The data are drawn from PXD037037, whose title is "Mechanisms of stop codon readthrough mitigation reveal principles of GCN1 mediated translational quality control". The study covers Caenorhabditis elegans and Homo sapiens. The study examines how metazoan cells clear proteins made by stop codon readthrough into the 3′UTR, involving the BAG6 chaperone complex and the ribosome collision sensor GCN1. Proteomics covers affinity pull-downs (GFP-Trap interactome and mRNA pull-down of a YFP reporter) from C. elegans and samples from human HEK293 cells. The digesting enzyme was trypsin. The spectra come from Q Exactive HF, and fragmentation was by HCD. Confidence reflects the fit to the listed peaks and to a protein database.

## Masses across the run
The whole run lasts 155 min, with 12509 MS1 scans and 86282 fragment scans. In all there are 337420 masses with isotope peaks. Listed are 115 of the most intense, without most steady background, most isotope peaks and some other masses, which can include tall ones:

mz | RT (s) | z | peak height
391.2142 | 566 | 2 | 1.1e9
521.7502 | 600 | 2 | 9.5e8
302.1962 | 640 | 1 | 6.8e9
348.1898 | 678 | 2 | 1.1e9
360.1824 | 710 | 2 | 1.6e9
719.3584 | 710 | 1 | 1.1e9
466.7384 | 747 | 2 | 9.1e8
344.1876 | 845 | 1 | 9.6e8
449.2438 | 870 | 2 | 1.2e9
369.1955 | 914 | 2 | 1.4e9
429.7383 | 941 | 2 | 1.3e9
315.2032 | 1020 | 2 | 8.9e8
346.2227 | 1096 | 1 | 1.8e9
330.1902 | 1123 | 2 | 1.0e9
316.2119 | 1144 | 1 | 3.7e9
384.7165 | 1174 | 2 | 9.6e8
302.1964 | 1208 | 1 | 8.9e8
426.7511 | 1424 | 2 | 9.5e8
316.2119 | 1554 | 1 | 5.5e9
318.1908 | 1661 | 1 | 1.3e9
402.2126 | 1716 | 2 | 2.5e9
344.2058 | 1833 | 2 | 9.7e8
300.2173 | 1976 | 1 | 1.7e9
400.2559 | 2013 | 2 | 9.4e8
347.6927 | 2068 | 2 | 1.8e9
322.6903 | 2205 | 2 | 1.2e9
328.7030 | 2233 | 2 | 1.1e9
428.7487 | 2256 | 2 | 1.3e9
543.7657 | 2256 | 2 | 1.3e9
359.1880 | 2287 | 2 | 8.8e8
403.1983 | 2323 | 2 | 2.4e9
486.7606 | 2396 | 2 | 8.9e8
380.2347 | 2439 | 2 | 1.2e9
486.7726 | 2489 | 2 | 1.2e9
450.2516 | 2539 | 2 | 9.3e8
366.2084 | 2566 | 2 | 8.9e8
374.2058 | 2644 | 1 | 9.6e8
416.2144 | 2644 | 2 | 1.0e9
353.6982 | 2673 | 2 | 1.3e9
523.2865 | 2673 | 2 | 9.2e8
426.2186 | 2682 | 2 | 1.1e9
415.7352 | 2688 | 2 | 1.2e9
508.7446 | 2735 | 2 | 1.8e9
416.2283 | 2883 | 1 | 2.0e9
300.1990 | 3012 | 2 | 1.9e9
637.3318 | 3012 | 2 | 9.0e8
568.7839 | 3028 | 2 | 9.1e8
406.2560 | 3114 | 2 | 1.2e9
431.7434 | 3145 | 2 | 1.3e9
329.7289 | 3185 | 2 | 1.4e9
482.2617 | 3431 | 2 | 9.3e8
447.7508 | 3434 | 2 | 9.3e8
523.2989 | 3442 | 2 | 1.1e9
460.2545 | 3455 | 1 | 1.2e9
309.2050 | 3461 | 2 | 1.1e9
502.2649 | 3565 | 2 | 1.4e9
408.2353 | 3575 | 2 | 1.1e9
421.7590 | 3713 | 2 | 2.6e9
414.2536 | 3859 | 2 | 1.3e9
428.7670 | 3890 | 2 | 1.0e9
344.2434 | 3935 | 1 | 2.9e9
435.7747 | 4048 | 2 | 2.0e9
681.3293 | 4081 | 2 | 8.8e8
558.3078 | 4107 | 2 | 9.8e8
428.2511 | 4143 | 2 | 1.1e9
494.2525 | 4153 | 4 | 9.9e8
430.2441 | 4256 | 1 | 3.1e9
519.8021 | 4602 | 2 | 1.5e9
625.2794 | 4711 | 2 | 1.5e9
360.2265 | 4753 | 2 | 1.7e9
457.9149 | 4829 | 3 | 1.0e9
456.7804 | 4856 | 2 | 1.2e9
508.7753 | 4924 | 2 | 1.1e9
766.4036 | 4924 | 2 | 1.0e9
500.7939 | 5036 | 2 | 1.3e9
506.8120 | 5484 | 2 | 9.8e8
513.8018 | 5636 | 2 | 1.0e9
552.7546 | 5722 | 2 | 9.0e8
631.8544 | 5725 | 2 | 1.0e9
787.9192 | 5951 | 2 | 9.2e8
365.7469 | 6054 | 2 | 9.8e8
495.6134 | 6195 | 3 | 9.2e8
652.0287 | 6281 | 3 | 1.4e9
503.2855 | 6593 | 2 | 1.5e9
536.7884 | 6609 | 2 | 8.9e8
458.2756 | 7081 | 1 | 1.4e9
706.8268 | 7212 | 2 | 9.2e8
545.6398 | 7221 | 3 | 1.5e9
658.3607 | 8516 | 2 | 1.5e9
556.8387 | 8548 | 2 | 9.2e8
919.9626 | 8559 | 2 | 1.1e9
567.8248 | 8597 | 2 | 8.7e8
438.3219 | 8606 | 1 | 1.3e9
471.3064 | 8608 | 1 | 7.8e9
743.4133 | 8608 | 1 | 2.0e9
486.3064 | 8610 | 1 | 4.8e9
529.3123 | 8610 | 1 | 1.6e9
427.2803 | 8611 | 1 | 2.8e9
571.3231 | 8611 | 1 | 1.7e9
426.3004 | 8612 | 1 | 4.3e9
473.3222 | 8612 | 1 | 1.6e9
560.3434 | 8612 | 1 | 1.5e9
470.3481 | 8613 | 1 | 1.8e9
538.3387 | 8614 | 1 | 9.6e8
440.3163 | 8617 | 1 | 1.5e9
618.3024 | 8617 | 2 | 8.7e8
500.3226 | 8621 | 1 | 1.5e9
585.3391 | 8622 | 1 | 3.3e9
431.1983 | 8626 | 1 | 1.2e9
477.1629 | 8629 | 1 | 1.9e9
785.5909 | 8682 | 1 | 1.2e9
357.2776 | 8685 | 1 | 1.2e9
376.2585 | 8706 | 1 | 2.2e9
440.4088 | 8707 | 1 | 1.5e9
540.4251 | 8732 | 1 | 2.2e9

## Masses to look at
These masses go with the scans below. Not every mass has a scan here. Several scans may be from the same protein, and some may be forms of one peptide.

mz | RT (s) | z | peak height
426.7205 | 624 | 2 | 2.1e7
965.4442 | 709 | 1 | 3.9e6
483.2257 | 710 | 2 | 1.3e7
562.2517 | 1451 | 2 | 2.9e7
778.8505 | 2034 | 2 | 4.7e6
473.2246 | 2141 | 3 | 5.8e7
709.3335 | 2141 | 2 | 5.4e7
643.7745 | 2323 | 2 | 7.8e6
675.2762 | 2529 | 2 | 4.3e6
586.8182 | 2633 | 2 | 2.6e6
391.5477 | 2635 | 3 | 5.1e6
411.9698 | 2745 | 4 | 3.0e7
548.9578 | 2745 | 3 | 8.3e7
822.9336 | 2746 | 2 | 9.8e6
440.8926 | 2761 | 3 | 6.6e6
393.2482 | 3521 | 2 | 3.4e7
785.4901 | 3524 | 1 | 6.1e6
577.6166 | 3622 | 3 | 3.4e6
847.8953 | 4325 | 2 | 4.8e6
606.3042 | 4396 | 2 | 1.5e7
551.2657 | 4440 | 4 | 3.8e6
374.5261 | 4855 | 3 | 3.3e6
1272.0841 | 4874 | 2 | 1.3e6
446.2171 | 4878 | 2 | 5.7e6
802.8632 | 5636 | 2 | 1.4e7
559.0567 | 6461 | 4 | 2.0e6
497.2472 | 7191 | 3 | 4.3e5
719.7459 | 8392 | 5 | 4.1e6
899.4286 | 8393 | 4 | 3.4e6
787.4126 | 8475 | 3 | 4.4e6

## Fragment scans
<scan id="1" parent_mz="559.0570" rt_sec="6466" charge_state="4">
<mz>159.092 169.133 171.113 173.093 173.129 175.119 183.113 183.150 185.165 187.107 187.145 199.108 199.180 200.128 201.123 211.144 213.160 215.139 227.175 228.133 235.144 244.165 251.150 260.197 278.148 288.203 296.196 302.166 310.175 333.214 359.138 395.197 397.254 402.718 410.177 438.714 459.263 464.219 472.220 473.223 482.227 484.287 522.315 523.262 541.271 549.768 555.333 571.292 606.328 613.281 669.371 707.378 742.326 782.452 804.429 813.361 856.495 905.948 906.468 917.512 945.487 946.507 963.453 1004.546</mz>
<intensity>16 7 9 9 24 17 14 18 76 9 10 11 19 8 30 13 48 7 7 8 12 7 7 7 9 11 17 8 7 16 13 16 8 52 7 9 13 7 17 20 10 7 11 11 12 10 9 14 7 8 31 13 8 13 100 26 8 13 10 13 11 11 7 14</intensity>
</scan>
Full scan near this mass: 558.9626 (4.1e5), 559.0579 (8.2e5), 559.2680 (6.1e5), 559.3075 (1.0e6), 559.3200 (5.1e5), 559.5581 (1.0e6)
Ranked matches:
  VILPPTIGHADSSYINASHIK - fairly confident, 90%
Source protein: Receptor-type tyrosine-protein phosphatase (clr-1, H2KZM6)
Marked peaks:
185.165  a2+
213.160  b2+
260.197  y2+
397.254  y3+
410.177  int. NASH
484.287  y4+
555.333  y5+
669.371  y6+
782.452  y7+
905.948  y17++
945.487  y18-H2O++

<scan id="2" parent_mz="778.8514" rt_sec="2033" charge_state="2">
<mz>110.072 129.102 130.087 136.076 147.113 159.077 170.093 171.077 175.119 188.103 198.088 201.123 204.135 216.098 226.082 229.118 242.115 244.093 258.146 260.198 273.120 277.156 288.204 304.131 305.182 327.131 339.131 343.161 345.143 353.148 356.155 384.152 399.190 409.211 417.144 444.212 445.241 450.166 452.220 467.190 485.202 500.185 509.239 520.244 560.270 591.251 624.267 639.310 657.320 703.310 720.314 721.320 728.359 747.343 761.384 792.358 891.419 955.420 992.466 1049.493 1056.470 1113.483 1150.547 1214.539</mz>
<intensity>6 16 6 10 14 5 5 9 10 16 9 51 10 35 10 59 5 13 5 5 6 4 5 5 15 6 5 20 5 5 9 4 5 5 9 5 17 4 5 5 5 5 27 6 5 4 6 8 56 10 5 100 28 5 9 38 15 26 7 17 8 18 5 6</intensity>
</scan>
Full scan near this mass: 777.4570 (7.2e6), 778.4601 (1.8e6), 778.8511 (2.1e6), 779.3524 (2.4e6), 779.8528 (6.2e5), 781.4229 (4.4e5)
Ranked matches:
  VENTGTYAPDGM[Oxidation]TGK - confident, 99%
Source protein: ABC-type antigen peptide transporter (haf-9, O44897)
Marked peaks:
129.102  y1-H2O+
130.087  y1-NH3+
136.076  Imm-Y
147.113  y1+
159.077  int. TG
188.103  int. NT-CO
198.088  int. NT-H2O
201.123  a2+
204.135  y2+
216.098  int. NT
226.082  int. EN-H2O
229.118  b2+
244.093  int. EN
273.120  int. NTG
305.182  y3+
327.131  int. ENT-H2O
343.161  b3+
345.143  int. ENT
417.144  int. PDGM[Oxidation]
444.212  b4+
445.241  y5-CH4SO+
452.220  y4+
509.239  y5+
560.270  y6-CH4SO+
624.267  y6+
657.320  y7-CH4SO+
703.310  y7-H2O+
720.314  y14-H2O++
721.320  y7+
728.359  y8-CH4SO+
792.358  y8+
891.419  y9-CH4SO+
955.420  y9+
992.466  y10-CH4SO+
1049.493  y11-CH4SO+
1056.470  y10+
1113.483  y11+
1150.547  y12-CH4SO+
1214.539  y12+

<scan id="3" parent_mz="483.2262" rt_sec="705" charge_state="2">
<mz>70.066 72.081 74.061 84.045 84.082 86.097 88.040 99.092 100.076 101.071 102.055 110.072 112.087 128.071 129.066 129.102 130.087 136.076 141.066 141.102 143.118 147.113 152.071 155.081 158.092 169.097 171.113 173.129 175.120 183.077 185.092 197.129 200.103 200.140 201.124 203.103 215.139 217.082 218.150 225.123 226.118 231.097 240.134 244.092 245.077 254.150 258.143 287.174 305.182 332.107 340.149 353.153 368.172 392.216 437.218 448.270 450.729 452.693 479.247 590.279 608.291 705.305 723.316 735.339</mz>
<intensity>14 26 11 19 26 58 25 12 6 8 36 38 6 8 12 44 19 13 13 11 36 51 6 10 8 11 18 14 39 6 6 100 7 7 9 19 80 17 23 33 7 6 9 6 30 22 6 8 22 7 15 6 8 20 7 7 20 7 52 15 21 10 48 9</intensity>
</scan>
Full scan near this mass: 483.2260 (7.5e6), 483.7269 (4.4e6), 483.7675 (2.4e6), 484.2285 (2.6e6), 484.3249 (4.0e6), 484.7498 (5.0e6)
Ranked matches:
  ELDESSSAK - confident, 99%
Source protein: Uncharacterized integrin beta-like protein C05D9.3 (C05D9.3, Q9GYK2)
Marked peaks:
84.045  Imm-E-H2O
84.082  Imm-K-NH3
86.097  Imm-L/I
88.040  Imm-D
102.055  a1+
129.102  y1-H2O+
130.087  y1-NH3+
147.113  y1+
200.140  y2-H2O+
201.124  y2-NH3+
215.139  a2+
217.082  int. ES
218.150  y2+
225.123  b2-H2O+
245.077  int. DE
287.174  y3-H2O+
305.182  y3+
332.107  int. DES
340.149  b3-H2O+
353.153  y7-H2O++
392.216  y4+
479.247  y5+
590.279  y6-H2O+
608.291  y6+
705.305  y7-H2O+
723.316  y7+

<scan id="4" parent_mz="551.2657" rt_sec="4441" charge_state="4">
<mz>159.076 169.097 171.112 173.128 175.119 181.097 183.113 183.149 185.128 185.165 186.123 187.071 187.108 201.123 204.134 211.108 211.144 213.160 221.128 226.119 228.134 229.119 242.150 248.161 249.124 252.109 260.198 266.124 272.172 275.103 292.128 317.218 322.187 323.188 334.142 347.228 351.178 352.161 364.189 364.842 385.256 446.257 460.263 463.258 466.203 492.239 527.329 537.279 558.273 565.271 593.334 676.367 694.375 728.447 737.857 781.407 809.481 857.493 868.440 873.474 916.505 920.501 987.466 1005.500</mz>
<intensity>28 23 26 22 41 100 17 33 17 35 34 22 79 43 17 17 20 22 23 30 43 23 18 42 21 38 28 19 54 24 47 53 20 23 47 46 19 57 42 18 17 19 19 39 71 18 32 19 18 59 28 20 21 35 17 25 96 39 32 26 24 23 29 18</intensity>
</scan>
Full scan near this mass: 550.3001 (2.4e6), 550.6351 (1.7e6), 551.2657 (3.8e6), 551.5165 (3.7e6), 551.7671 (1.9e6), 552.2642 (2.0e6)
Ranked matches:
  DVHNVYGFHQHSSTFEGLK - confident, 99%
Source protein: Glycoside hydrolase family 31 N-terminal domain-containing protein (aagr-4, O17352)
Marked peaks:
187.108  a2+
260.198  y2+
317.218  y3+
334.142  int. FEG
351.178  int. VHN
352.161  b3+
446.257  y4+
466.203  b4+
492.239  y13+++
537.279  a5+
558.273  y10-H2O++
565.271  b5+
593.334  y5+
676.367  y6-H2O+
694.375  y6+
737.857  y13++
781.407  y7+
868.440  y8+
1005.500  y9+

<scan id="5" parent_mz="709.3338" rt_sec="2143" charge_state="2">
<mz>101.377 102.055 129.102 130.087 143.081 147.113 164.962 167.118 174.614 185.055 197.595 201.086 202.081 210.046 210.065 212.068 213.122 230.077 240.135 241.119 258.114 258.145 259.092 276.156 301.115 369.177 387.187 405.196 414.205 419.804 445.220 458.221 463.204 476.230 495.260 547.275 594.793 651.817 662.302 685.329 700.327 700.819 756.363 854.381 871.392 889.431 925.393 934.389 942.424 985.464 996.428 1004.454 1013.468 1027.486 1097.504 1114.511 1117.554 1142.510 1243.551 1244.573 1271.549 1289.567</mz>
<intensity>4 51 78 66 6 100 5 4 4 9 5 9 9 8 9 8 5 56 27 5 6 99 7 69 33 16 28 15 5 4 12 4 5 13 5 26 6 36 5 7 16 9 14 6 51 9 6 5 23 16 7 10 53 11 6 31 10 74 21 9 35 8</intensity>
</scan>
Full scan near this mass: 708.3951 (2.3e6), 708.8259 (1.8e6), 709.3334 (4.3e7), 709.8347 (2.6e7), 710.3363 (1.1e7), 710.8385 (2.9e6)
Ranked matches:
  DNALDRADAAEEK - confident, 99%
Source protein: Tropomyosin isoforms a/b/d/f (lev-11, Q22866)
Marked peaks:
102.055  Imm-E
129.102  y1-H2O+
130.087  y1-NH3+
143.081  int. AA
147.113  y1+
201.086  int. AE
202.081  a2+
212.068  b2-H2O+
230.077  b2+
258.145  y2-H2O+
259.092  int. EE
276.156  y2+
301.115  b3+
387.187  y3-H2O+
405.196  y3+
414.205  b4+
445.220  y8++
458.221  y4-H2O+
463.204  b9-NH3++
476.230  y4+
547.275  y5+
594.793  y11++
651.817  y12++
662.302  y6+
685.329  b6+
700.327  p-H2O++
700.819  p-NH3++
756.363  b7+
854.381  b8-NH3+
871.392  b8+
889.431  y8+
925.393  b9-NH3+
942.424  b9+
985.464  a10+
996.428  b10-NH3+
1004.454  y9+
1013.468  b10+
1114.511  a11+
1117.554  y10+
1142.510  b11+
1243.551  a12+
1271.549  b12+

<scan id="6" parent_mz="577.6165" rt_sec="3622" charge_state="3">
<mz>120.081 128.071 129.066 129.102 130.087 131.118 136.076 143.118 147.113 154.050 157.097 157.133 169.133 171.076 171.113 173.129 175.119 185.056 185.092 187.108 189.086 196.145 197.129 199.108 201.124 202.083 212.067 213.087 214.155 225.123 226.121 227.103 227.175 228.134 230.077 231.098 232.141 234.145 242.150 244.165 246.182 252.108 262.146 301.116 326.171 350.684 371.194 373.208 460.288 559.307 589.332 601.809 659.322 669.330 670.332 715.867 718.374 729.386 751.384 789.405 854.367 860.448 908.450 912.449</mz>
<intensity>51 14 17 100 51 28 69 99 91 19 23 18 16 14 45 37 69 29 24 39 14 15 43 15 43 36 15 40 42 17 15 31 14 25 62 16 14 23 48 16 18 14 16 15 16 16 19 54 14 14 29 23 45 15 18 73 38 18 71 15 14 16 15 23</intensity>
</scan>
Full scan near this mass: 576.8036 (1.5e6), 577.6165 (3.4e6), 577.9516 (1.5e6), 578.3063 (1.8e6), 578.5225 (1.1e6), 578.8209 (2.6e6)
Against scan 5, this peptide measures about 313.17 Da heavier. Shared peaks include that scan's b2+ and b3+. Shifted by that mass: scan 5's y1+ to 460.288 (y3+ here), y2+ to 589.332 (y4+ here), y3+ to 718.374 (y5+ here), y4+ to 789.405 (y6+ here), y5+ to 860.448 (y7+ here).
Ranked matches:
  DNALDRADAAEEK[Carboxymethyl]VR - leaning, 75%
Source protein: Tropomyosin isoforms a/b/d/f (lev-11, Q22866), if the peptide is right
Marked peaks:
175.119  y1+
202.083  a2+
212.067  b2-H2O+
230.077  b2+
301.116  b3+
350.684  y5-H2O++
460.288  y3+
589.332  y4+
601.809  y10++
659.322  y11++
715.867  y12++
718.374  y5+
751.384  y13++
789.405  y6+
854.367  b8-NH3+
860.448  y7+

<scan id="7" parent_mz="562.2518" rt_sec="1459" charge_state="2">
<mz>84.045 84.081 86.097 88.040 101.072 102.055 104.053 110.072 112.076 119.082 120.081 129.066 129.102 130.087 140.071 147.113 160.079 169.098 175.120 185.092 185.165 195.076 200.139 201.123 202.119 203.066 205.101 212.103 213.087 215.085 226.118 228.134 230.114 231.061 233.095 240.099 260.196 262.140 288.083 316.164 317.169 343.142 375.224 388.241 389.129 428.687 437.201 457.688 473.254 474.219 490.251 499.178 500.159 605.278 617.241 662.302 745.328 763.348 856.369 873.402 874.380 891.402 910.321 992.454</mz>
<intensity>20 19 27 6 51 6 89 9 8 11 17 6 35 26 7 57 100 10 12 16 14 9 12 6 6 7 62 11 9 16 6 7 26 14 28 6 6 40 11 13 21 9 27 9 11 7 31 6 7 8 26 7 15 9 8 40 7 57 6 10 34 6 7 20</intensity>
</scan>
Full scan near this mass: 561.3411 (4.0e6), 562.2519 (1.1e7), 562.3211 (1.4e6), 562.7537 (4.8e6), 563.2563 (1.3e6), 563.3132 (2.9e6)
Ranked matches:
  MTQTGDDLDK - confident, 99%
Source protein: Tropomyosin isoforms a/b/d/f (lev-11, Q22866)
Marked peaks:
84.045  Imm-Q-NH3
84.081  Imm-K-NH3
86.097  Imm-L/I
88.040  Imm-D
101.072  Imm-Q
104.053  Imm-M
129.102  y1-H2O+
130.087  y1-NH3+
147.113  y1+
202.119  int. TQ-CO
203.066  int. DD-CO
205.101  a2+
212.103  int. TQ-H2O
215.085  b2-H2O+
230.114  int. TQ
231.061  int. DD
233.095  b2+
262.140  y2+
288.083  int. GDD
343.142  b3-H2O+
375.224  y3+
389.129  int. TGDD
437.201  y8-H2O++
490.251  y4+
605.278  y5+
662.302  y6+
763.348  y7+
873.402  y8-H2O+
874.380  y8-NH3+
891.402  y8+
992.454  y9+

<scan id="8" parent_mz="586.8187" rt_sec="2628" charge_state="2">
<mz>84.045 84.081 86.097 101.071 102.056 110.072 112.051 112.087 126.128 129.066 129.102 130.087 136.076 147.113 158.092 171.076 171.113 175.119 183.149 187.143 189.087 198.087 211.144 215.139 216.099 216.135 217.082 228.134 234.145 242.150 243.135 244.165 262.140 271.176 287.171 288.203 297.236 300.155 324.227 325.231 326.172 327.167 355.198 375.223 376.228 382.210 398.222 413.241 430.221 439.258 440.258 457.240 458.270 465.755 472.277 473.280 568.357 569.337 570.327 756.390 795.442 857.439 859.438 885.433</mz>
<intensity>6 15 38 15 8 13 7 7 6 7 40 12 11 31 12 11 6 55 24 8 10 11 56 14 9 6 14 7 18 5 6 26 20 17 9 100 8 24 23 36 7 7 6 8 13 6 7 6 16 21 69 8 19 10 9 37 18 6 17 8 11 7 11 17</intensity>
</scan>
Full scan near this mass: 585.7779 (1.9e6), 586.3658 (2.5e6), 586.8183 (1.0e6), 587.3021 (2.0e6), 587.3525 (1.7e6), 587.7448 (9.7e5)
Ranked matches:
  LERVEEELR - confident, 99%
Source protein: Tropomyosin isoforms a/b/d/f (lev-11, Q22866)
Marked peaks:
84.045  Imm-E-H2O
86.097  Imm-L/I
102.056  Imm-E
112.087  Imm-R-NH3
158.092  y1-NH3+
175.119  y1+
215.139  a2+
243.135  b2+
271.176  y2-NH3+
288.203  y2+
382.210  b3-NH3+
457.240  y7-NH3++
465.755  y7++
756.390  b6+
857.439  a7+
885.433  b7+

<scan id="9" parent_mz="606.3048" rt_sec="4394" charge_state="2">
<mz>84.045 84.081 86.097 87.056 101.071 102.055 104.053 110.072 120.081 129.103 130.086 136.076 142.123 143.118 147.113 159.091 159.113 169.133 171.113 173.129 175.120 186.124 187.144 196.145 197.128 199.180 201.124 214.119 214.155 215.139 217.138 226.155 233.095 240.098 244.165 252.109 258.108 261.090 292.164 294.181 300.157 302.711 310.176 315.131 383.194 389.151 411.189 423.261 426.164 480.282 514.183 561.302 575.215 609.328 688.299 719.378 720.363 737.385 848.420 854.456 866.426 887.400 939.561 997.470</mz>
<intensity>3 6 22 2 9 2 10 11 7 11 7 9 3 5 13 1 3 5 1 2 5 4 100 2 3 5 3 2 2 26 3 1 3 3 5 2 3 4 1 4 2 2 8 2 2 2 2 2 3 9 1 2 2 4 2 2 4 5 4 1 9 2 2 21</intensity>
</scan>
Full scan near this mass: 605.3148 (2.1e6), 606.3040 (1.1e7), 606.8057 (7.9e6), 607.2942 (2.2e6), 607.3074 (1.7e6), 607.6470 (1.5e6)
Ranked matches:
  TLMEQEGLYK - confident, 99%
Source protein: ABC-type antigen peptide transporter (haf-9, O44897)
Marked peaks:
84.045  Imm-E-H2O
84.081  Imm-K-NH3
86.097  Imm-L/I
101.071  Imm-Q
102.055  Imm-E
104.053  Imm-M
129.103  y1-H2O+
130.086  y1-NH3+
136.076  Imm-Y
143.118  int. GL-CO
147.113  y1+
171.113  int. GL
187.144  a2+
197.128  b2-H2O+
215.139  b2+
233.095  int. ME-CO
240.098  int. EQ-H2O
258.108  int. EQ
261.090  int. ME
292.164  y2-H2O+
300.157  int. EGL
310.176  y2+
315.131  int. QEG
389.151  int. MEQ
423.261  y3+
480.282  y4+
609.328  y5+
719.378  y6-H2O+
720.363  y6-NH3+
737.385  y6+
848.420  y7-H2O+
866.426  y7+
997.470  y8+

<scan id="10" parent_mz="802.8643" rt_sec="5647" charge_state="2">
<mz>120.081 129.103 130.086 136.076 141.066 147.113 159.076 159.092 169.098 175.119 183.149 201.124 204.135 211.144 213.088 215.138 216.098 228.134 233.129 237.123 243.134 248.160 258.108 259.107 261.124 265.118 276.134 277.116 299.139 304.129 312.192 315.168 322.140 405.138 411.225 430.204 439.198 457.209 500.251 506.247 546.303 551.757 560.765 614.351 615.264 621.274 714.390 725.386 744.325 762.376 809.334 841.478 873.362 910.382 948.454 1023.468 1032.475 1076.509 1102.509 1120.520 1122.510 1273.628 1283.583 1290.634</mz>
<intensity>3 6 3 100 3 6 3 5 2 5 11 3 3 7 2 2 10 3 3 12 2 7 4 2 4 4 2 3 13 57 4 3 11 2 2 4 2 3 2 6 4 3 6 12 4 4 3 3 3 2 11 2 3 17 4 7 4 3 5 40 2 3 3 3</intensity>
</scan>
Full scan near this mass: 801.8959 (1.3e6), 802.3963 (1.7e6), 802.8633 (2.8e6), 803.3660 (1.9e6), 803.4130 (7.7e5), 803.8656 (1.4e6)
Ranked matches:
  GTYYPLTGMDEETK - confident, 99%
Source protein: Probable arginine kinase ZC434.8 (ZC434.8, Q27535)
Marked peaks:
129.103  y1-H2O+
130.086  y1-NH3+
136.076  Imm-Y
141.066  b2-H2O+
147.113  y1+
159.076  b2+
183.149  int. PL-CO
211.144  int. PL
215.138  int. LT
233.129  int. YP-CO
237.123  int. TY-CO
248.160  y2+
261.124  int. YP
265.118  int. TY
304.129  b3-H2O+
312.192  int. PLT
322.140  b3+
500.251  int. PLTGM
506.247  y4+
551.757  y10-H2O++
560.765  y10++
621.274  y5+
809.334  y7+
910.382  y8+
1023.468  y9+
1102.509  y10-H2O+
1120.520  y10+
1283.583  y11+

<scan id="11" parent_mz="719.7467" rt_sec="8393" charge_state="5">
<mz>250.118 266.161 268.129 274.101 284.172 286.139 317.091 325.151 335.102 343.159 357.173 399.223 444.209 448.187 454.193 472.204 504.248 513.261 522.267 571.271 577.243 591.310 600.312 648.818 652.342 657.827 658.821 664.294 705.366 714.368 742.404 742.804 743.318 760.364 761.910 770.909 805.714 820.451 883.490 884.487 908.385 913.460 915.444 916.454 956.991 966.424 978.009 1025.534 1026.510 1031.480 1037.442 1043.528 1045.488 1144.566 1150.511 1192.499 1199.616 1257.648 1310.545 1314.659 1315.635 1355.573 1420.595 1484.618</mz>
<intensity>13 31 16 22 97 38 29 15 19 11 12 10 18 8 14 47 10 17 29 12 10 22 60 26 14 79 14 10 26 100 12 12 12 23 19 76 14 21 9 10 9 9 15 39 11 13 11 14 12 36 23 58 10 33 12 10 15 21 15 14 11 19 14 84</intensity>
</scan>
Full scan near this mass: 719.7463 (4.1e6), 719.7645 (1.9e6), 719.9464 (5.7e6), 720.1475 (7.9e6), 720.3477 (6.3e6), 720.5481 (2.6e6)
Ranked matches:
  SSC[Carbamidomethyl]IAM[Oxidation]LEHFYEPTSGEVLIDGVPVREYDHK - confident, 99%
Source protein: ABC-type antigen peptide transporter (haf-9, O44897)
Marked peaks:
266.161  y2-H2O+
268.129  int. PTS-H2O
284.172  y2+
286.139  int. PTS
317.091  b3-H2O+
335.102  b3+
343.159  int. PTSG
399.223  int. GEVL
448.187  b4+
472.204  int. PTSGE
513.261  y8-H2O++
522.267  y8++
571.271  int. PTSGEV
577.243  int. EHFY
591.310  y10-H2O++
600.312  y10++
648.818  y11-H2O++
657.827  y11++
705.366  y12-H2O++
714.368  y12++
760.364  int. PVREYD
761.910  y13-H2O++
770.909  y13++
820.451  y14++
908.385  b8+
956.991  y17++
1026.510  y8-NH3+
1043.528  y8+
1199.616  y10+
1355.573  b11+
1484.618  b12+

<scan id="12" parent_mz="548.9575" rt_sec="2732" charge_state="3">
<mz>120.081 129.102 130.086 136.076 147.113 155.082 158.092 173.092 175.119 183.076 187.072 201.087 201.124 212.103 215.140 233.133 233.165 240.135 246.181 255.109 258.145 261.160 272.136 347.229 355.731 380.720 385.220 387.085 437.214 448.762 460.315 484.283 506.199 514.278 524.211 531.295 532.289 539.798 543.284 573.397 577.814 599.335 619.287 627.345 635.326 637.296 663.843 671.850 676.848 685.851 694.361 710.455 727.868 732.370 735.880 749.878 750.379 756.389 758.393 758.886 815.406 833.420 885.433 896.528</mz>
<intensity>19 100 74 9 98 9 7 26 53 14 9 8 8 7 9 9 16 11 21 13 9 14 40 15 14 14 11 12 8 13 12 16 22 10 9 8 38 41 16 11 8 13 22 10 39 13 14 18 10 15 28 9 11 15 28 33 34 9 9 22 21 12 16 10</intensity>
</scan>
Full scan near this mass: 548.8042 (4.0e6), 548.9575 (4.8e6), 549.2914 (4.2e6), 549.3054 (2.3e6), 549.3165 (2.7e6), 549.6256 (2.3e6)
Ranked matches:
  LERVEEELRDTQK - confident, 99%
Source protein: Tropomyosin isoforms a/b/d/f (lev-11, Q22866)
Marked peaks:
129.102  y1-H2O+
130.086  y1-NH3+
147.113  y1+
215.140  a2+
258.145  y2-NH3+
380.720  y6++
385.220  int. ERV
543.284  p-NH3+++
577.814  b9++
627.345  b5+
635.326  b10++
676.848  b11-H2O++
685.851  b11++
749.878  b12++
756.389  b6+
885.433  b7+
Looks chimeric with: EAGEHLITVK (2+, m/z 548.80): b2+ 201.087, y2+ 246.181, y3+ 347.229, y4+ 460.315, b5+ 524.211, y5+ 573.397, b6+ 637.296, y6+ 710.455, b7+ 750.379, y8+ 896.528

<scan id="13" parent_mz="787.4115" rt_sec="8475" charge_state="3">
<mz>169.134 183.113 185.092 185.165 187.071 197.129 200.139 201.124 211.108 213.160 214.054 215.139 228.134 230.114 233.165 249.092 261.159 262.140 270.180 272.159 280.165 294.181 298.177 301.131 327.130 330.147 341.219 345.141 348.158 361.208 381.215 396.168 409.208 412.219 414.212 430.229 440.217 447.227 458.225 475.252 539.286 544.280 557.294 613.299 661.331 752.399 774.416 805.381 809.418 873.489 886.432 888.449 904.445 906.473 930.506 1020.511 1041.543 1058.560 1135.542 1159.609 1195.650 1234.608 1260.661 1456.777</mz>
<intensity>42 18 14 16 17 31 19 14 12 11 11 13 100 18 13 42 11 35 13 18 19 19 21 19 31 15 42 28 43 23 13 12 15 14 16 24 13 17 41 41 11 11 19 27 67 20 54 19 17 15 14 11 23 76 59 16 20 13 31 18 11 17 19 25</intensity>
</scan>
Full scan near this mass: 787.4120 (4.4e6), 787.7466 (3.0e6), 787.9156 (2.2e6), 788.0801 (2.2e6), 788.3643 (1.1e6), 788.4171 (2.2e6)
Ranked matches:
  ADTGIVTM[Oxidation]VPVTTQGVIWNVDK - confident, 99%
Source protein: CDC50 family protein chat-1 (chat-1, H2L0H3)
Marked peaks:
187.071  b2+
262.140  y2+
270.180  int. GIV
272.159  int. TGI
280.165  int. PVT-H2O
298.177  int. PVT
327.130  b4-H2O+
330.147  int. VTM[Oxidation]-H2O
345.141  b4+
348.158  int. VTM[Oxidation]
361.208  y3+
414.212  int. IWN
430.229  a5+
440.217  b5-H2O+
447.227  int. VTM[Oxidation]V
458.225  b5+
475.252  y4+
539.286  b6-H2O+
557.294  b6+
661.331  y5+
774.416  y6+
805.381  b8+
873.489  y7+
886.432  b9-H2O+
904.445  b9+
930.506  y8+
1041.543  y9-NH3+
1058.560  y9+
1159.609  y10+
1260.661  y11+
1456.777  y13+

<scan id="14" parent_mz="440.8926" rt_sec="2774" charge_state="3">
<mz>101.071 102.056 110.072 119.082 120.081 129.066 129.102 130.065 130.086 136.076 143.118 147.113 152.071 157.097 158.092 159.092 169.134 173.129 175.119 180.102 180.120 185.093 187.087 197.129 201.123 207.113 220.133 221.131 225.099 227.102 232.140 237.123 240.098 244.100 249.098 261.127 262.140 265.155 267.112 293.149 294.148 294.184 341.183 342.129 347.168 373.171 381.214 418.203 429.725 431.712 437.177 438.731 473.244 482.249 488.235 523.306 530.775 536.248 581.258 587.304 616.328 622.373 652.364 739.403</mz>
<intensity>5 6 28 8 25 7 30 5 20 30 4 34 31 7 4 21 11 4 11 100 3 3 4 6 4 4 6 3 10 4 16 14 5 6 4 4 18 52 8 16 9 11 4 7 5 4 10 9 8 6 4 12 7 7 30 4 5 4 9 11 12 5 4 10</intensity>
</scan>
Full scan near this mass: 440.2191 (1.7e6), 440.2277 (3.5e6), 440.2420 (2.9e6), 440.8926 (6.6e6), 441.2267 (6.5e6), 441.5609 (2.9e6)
Ranked matches:
  LM[Oxidation]PSHSATVSFK - confident, 99%
Source protein: Uncharacterized integrin beta-like protein C05D9.3 (C05D9.3, Q9GYK2)
Marked peaks:
110.072  Imm-H
120.081  Imm-F
129.102  y1-H2O+
130.086  y1-NH3+
147.113  y1+
197.129  b2-CH4SO+
261.127  b2+
294.184  y2+
381.214  y3+
429.725  y8-H2O++
438.731  y8++
473.244  y9-H2O++
482.249  y9++
530.775  y10++
652.364  y6+
739.403  y7+

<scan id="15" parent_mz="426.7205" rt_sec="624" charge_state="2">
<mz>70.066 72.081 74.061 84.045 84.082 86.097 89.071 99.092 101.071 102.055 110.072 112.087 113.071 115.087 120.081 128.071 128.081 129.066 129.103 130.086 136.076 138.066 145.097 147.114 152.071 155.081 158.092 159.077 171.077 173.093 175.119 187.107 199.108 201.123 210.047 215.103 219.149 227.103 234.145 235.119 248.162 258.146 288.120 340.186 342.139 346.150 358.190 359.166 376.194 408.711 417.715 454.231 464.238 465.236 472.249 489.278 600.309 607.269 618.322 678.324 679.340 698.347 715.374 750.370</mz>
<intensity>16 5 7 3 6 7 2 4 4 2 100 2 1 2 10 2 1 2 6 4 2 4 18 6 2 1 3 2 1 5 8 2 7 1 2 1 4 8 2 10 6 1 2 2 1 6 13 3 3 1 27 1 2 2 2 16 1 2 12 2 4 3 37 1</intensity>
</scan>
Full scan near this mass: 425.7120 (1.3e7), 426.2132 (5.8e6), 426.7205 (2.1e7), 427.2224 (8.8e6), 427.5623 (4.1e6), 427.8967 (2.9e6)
Ranked matches:
  HPEINSR - confident, 98%
Source protein: Uncharacterized integrin beta-like protein C05D9.3 (C05D9.3, Q9GYK2)
Marked peaks:
70.066  Imm-P
84.045  Imm-E-H2O
86.097  Imm-L/I
102.055  Imm-E
110.072  Imm-H
112.087  Imm-R-NH3
158.092  y1-NH3+
175.119  y1+
199.108  int. PE-CO
227.103  int. PE
235.119  b2+
340.186  int. PEI
346.150  b3-H2O+
358.190  y6++
359.166  y3-NH3+
376.194  y3+
417.715  p-H2O++
454.231  int. PEIN
472.249  y4-NH3+
489.278  y4+
600.309  y5-H2O+
618.322  y5+
678.324  b6+
698.347  y6-NH3+
715.374  y6+

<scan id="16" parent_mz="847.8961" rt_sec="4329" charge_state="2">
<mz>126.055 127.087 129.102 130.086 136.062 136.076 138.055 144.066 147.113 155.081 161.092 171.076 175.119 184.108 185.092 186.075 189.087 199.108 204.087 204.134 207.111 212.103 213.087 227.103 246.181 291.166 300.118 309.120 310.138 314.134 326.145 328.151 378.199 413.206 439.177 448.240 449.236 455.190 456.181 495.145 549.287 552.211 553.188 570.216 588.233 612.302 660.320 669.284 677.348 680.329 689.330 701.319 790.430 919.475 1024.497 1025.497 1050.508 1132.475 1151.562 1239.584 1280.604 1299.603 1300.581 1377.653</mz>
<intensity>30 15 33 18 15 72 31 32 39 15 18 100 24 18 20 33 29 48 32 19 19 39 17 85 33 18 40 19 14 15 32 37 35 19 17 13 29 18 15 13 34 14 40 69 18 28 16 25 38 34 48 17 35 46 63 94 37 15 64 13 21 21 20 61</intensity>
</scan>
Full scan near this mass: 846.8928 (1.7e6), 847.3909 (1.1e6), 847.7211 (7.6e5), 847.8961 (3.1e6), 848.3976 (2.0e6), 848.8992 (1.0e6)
Ranked matches:
  STEPETMEIQTSDVK - confident, 99%
Source protein: Uncharacterized integrin beta-like protein C05D9.3 (C05D9.3, Q9GYK2)
Marked peaks:
129.102  y1-H2O+
130.086  y1-NH3+
147.113  y1+
161.092  a2+
171.076  b2-H2O+
189.087  b2+
246.181  y2+
300.118  b3-H2O+
310.138  int. TEP-H2O
328.151  int. TEP
448.240  y4+
549.287  y5+
588.233  int. PETME
660.320  y6-NH3+
677.348  y6+
680.329  y12-H2O++
689.330  y12++
701.319  int. PETMEI
790.430  y7+
919.475  y8+
1050.508  y9+
1151.562  y10+
1280.604  y11+
1377.653  y12+

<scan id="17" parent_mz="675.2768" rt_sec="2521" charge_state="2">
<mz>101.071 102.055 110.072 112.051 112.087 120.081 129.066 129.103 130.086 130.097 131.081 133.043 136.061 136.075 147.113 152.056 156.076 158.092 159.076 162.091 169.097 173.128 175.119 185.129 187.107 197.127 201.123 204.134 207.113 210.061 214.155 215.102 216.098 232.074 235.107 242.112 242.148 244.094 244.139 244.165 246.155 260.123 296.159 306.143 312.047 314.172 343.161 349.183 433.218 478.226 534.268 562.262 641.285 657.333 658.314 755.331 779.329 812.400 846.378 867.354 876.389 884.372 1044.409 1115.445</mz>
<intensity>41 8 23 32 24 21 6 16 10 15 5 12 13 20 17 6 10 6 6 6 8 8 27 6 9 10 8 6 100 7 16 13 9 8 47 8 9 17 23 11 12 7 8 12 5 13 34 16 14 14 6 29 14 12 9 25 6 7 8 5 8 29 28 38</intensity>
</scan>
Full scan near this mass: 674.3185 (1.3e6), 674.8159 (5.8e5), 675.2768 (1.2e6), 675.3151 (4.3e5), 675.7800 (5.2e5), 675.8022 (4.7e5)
Ranked matches:
  SFAC[Carbamidomethyl]ENYESSR - confident, 99%
Source protein: ABC-type antigen peptide transporter (haf-9, O44897)
Marked peaks:
102.055  Imm-E
112.087  Imm-R-NH3
120.081  Imm-F
133.043  Imm-C(cam)
136.075  Imm-Y
158.092  y1-NH3+
175.119  y1+
207.113  a2+
216.098  int. EN-CO
232.074  int. AC[Carbamidomethyl]
235.107  b2+
244.094  int. EN
244.139  y2-H2O+
306.143  b3+
349.183  y3+
478.226  y4+
641.285  y5+
755.331  y6+
867.354  y7-NH3+
884.372  y7+
1044.409  y8+
1115.445  y9+

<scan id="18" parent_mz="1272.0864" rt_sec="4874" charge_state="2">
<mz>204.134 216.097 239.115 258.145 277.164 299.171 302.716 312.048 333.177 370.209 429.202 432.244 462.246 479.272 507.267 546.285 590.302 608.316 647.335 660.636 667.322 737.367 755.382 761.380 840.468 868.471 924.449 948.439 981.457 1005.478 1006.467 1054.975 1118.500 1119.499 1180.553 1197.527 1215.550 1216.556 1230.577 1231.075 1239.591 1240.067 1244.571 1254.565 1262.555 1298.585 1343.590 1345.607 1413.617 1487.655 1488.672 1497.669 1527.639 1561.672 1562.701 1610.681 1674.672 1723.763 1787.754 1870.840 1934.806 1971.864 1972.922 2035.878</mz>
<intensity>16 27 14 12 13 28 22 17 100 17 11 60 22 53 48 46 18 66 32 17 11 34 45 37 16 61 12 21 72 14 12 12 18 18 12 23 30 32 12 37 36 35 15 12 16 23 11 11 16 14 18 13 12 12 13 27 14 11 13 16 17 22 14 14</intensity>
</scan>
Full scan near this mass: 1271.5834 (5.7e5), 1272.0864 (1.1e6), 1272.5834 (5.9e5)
Ranked matches:
  LANAHTFIM[Oxidation]NDTTDGYNTNVGEK with an M+1 precursor - confident, 99%
Source protein: ABC-type antigen peptide transporter (haf-9, O44897)
Marked peaks:
216.097  int. NT
239.115  int. HT
258.145  y2-H2O+
299.171  b3+
333.177  y3+
370.209  b4+
432.244  y4+
479.272  a5+
507.267  b5+
546.285  y5+
590.302  b6-H2O+
608.316  b6+
647.335  y6+
737.367  b7-H2O+
755.382  b7+
761.380  y7+
840.468  a8+
868.471  b8+
924.449  y8+
981.457  y9+
1197.527  y11+
1244.571  b11+
1262.555  p-H2O++
1298.585  y12+
1345.607  b12+
1413.617  y13+
1527.639  y14+
1561.672  b14+
1610.681  y15-CH4SO+
1674.672  y15+
1723.763  y16-CH4SO+
1787.754  y16+
1870.840  y17-CH4SO+
1934.806  y17+
2035.878  y18+

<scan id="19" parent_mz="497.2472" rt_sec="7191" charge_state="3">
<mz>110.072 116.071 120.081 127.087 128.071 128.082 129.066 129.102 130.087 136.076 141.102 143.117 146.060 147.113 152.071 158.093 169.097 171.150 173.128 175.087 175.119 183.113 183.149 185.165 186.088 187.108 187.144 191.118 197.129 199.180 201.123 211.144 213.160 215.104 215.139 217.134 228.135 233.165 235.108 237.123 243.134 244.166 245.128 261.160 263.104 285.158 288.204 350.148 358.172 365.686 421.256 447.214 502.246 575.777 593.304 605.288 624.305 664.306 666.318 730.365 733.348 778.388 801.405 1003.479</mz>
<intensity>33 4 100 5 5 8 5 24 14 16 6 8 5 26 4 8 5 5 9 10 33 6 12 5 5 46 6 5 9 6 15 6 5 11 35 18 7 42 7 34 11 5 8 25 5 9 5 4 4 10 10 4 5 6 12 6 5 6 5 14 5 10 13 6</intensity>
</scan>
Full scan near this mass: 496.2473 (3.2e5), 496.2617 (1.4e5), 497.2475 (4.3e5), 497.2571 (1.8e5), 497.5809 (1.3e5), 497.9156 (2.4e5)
Ranked matches:
  LEPFW[Oxidation]AHGDFVR - fairly confident, 90%
Source protein: Acetoacetyl-CoA synthetase (sur-5, Q21166)
Marked peaks:
110.072  Imm-H
120.081  Imm-F
158.093  y1-NH3+
175.119  y1+
215.139  a2+
243.134  b2+
365.686  y6++
421.256  y3+
502.246  y8++
575.777  y9++
593.304  y5+
624.305  y10++
730.365  y6+
801.405  y7+
1003.479  y8+

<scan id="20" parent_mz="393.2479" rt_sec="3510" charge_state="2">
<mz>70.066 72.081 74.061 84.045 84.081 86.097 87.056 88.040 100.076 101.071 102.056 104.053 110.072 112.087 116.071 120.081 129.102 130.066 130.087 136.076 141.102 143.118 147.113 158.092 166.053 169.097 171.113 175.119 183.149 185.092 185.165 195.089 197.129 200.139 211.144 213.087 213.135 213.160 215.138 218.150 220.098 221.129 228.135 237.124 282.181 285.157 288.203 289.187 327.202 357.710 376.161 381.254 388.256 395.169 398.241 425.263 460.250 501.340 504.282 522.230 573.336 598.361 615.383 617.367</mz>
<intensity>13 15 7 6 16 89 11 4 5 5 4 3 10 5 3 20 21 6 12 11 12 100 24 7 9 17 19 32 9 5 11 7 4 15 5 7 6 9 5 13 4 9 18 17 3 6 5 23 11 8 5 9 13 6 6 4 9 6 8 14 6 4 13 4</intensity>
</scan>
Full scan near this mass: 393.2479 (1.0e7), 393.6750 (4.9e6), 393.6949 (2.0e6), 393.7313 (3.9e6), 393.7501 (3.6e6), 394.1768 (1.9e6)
Ranked matches:
  GLNLVAAK - confident, 99%
Source protein: Probable arginine kinase ZC434.8 (ZC434.8, Q27535)
Marked peaks:
72.081  Imm-V
84.081  Imm-K-NH3
86.097  Imm-L/I
87.056  Imm-N
129.102  y1-H2O+
130.087  y1-NH3+
143.118  a2+
147.113  y1+
171.113  b2+
185.165  int. LV-CO
200.139  y2-H2O+
213.160  int. LV
218.150  y2+
228.135  int. LN
285.157  b3+
289.187  y3+
327.202  int. NLV
388.256  y4+
398.241  b4+
501.340  y5+
598.361  y6-NH3+
615.383  y6+

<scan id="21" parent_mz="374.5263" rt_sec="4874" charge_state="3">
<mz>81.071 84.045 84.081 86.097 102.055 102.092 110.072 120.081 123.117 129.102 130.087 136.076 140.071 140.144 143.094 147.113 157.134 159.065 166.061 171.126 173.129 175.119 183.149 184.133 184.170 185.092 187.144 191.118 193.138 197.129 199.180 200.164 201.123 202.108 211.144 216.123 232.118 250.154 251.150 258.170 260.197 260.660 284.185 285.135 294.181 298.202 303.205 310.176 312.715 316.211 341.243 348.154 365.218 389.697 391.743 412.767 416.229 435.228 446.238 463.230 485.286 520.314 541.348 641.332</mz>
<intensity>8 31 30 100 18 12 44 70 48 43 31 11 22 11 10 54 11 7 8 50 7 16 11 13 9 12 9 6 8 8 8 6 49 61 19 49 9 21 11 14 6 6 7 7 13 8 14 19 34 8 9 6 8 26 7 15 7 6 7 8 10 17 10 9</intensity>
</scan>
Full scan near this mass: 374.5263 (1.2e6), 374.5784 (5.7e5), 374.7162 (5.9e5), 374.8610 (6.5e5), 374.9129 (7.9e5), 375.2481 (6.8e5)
Ranked matches:
  ETLHFEAFK - confident, 99%
Source protein: Glycoside hydrolase family 31 N-terminal domain-containing protein (aagr-4, O17352)
Marked peaks:
84.045  Imm-E-H2O
84.081  Imm-K-NH3
86.097  Imm-L/I
102.055  a1+
110.072  Imm-H
120.081  Imm-F
129.102  y1-H2O+
130.087  y1-NH3+
147.113  y1+
232.118  b4-H2O++
294.181  y2+
348.154  int. FEA
365.218  y3+
389.697  y6++
446.238  y7++
463.230  b4-H2O+
641.332  y5+

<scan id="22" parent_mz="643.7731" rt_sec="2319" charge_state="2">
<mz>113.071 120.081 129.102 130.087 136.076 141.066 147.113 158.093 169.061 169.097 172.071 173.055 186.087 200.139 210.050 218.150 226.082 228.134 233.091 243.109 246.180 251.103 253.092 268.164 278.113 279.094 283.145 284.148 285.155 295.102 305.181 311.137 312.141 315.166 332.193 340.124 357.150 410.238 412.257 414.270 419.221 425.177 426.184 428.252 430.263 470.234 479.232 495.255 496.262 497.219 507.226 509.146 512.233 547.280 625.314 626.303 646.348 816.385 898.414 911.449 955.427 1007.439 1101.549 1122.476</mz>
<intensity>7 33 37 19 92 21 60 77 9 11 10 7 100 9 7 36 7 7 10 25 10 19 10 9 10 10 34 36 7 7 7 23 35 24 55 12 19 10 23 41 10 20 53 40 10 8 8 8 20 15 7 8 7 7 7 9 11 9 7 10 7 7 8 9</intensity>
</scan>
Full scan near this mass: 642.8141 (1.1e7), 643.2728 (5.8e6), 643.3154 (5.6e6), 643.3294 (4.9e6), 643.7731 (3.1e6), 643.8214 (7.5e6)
Ranked matches:
  YDDDMVQNSAK with an M+1 precursor - confident, 99%
Source protein: ABC-type antigen peptide transporter (haf-9, O44897)
Marked peaks:
129.102  y1-H2O+
130.087  y1-NH3+
136.076  Imm-Y
147.113  y1+
200.139  y2-H2O+
218.150  y2+
251.103  a2+
279.094  b2+
305.181  y3+
315.166  y6-NH3++
419.221  y4+
509.146  b4+
547.280  y5+
646.348  y6+
1007.439  y9+
1122.476  y10+

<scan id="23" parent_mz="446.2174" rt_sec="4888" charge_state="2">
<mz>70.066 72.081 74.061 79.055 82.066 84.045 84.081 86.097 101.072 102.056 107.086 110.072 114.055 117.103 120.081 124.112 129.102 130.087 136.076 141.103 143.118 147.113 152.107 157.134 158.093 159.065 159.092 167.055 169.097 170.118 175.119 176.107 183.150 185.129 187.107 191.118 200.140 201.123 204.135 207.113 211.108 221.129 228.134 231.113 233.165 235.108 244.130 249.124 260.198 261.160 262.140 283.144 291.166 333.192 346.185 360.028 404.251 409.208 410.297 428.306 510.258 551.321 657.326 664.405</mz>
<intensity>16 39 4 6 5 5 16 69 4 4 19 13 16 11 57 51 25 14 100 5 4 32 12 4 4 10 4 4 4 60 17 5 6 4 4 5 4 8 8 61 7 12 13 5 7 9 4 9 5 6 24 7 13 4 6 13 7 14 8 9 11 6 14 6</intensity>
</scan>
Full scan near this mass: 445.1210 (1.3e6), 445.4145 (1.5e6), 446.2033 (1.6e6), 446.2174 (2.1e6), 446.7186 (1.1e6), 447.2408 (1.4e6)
Ranked matches:
  AYFTFDK - confident, 99%
Source protein: Glycoside hydrolase family 31 N-terminal domain-containing protein (aagr-4, O17352)
Marked peaks:
74.061  Imm-T
84.081  Imm-K-NH3
120.081  Imm-F
129.102  y1-H2O+
130.087  y1-NH3+
136.076  Imm-Y
147.113  y1+
207.113  a2+
235.108  b2+
244.130  y2-H2O+
262.140  y2+
409.208  y3+
510.258  y4+
657.326  y5+
Looks chimeric with: VQIFLSGK (2+, m/z 446.27): y2+ 204.135, b2+ 228.134, y3+ 291.166, y4+ 404.251, y5+ 551.321, y6+ 664.405

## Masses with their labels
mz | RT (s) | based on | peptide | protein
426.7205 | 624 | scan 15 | HPEINSR | C05D9.3
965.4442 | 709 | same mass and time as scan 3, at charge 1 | ELDESSSAK | C05D9.3
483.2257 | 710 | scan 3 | ELDESSSAK | C05D9.3
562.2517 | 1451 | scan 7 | MTQTGDDLDK | lev-11
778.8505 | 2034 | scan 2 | VENTGTYAPDGM[Oxidation]TGK | haf-9
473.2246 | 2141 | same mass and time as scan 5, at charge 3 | DNALDRADAAEEK | lev-11
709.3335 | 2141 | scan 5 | DNALDRADAAEEK | lev-11
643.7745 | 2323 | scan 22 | YDDDMVQNSAK with an M+1 precursor | haf-9
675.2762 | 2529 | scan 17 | SFAC[Carbamidomethyl]ENYESSR | haf-9
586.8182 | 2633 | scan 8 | LERVEEELR | lev-11
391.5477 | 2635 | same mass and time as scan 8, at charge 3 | LERVEEELR | lev-11
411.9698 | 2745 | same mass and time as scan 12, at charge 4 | LERVEEELRDTQK | lev-11
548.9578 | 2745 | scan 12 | LERVEEELRDTQK | lev-11
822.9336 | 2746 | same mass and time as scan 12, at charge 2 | LERVEEELRDTQK | lev-11
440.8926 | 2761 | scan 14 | LM[Oxidation]PSHSATVSFK | C05D9.3
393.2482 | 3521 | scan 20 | GLNLVAAK | ZC434.8
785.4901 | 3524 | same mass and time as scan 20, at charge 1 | GLNLVAAK | ZC434.8
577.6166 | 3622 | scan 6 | DNALDRADAAEEK[Carboxymethyl]VR (uncertain) | lev-11, if the peptide is right
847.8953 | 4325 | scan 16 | STEPETMEIQTSDVK | C05D9.3
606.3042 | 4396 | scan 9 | TLMEQEGLYK | haf-9
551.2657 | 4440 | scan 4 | DVHNVYGFHQHSSTFEGLK | aagr-4
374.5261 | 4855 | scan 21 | ETLHFEAFK | aagr-4
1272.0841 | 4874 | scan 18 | LANAHTFIM[Oxidation]NDTTDGYNTNVGEK with an M+1 precursor | haf-9
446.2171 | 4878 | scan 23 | AYFTFDK | aagr-4
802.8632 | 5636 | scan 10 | GTYYPLTGMDEETK | ZC434.8
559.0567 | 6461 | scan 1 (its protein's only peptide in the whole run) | VILPPTIGHADSSYINASHIK | clr-1 (rests on one peptide)
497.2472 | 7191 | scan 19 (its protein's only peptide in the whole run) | LEPFW[Oxidation]AHGDFVR | sur-5 (rests on one peptide)
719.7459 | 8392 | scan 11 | SSC[Carbamidomethyl]IAM[Oxidation]LEHFYEPTSGEVLIDGVPVREYDHK | haf-9
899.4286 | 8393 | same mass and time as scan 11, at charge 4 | SSC[Carbamidomethyl]IAM[Oxidation]LEHFYEPTSGEVLIDGVPVREYDHK | haf-9
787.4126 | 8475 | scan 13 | ADTGIVTM[Oxidation]VPVTTQGVIWNVDK | chat-1

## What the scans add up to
- Scans 2, 9, 11, 17, 18 and 22: 6 peptides of ABC-type antigen peptide transporter (haf-9, O44897). These scans cover residues 398-408, 507-521, 564-594, 625-658 and 745-754 of its 815 residues.
- Scans 3, 14, 15 and 16: 4 peptides of Uncharacterized integrin beta-like protein C05D9.3 (C05D9.3, Q9GYK2). These scans cover residues 111-122, 133-147, 222-228 and 389-397 of its 423 residues.
- Scans 4, 21 and 23: 3 peptides of Glycoside hydrolase family 31 N-terminal domain-containing protein (aagr-4, O17352). These scans cover residues 156-164, 389-395 and 522-540 of its 903 residues.
- Scans 5, 7, 8 and 12: 4 peptides of Tropomyosin isoforms a/b/d/f (lev-11, Q22866). These scans cover residues 16-28, 36-48 and 50-59 of its 284 residues. Scan 6 may belong here too.
- Scans 10 and 20: 2 peptides of Probable arginine kinase ZC434.8 (ZC434.8, Q27535). These scans cover residues 169-182 and 253-260 of its 360 residues.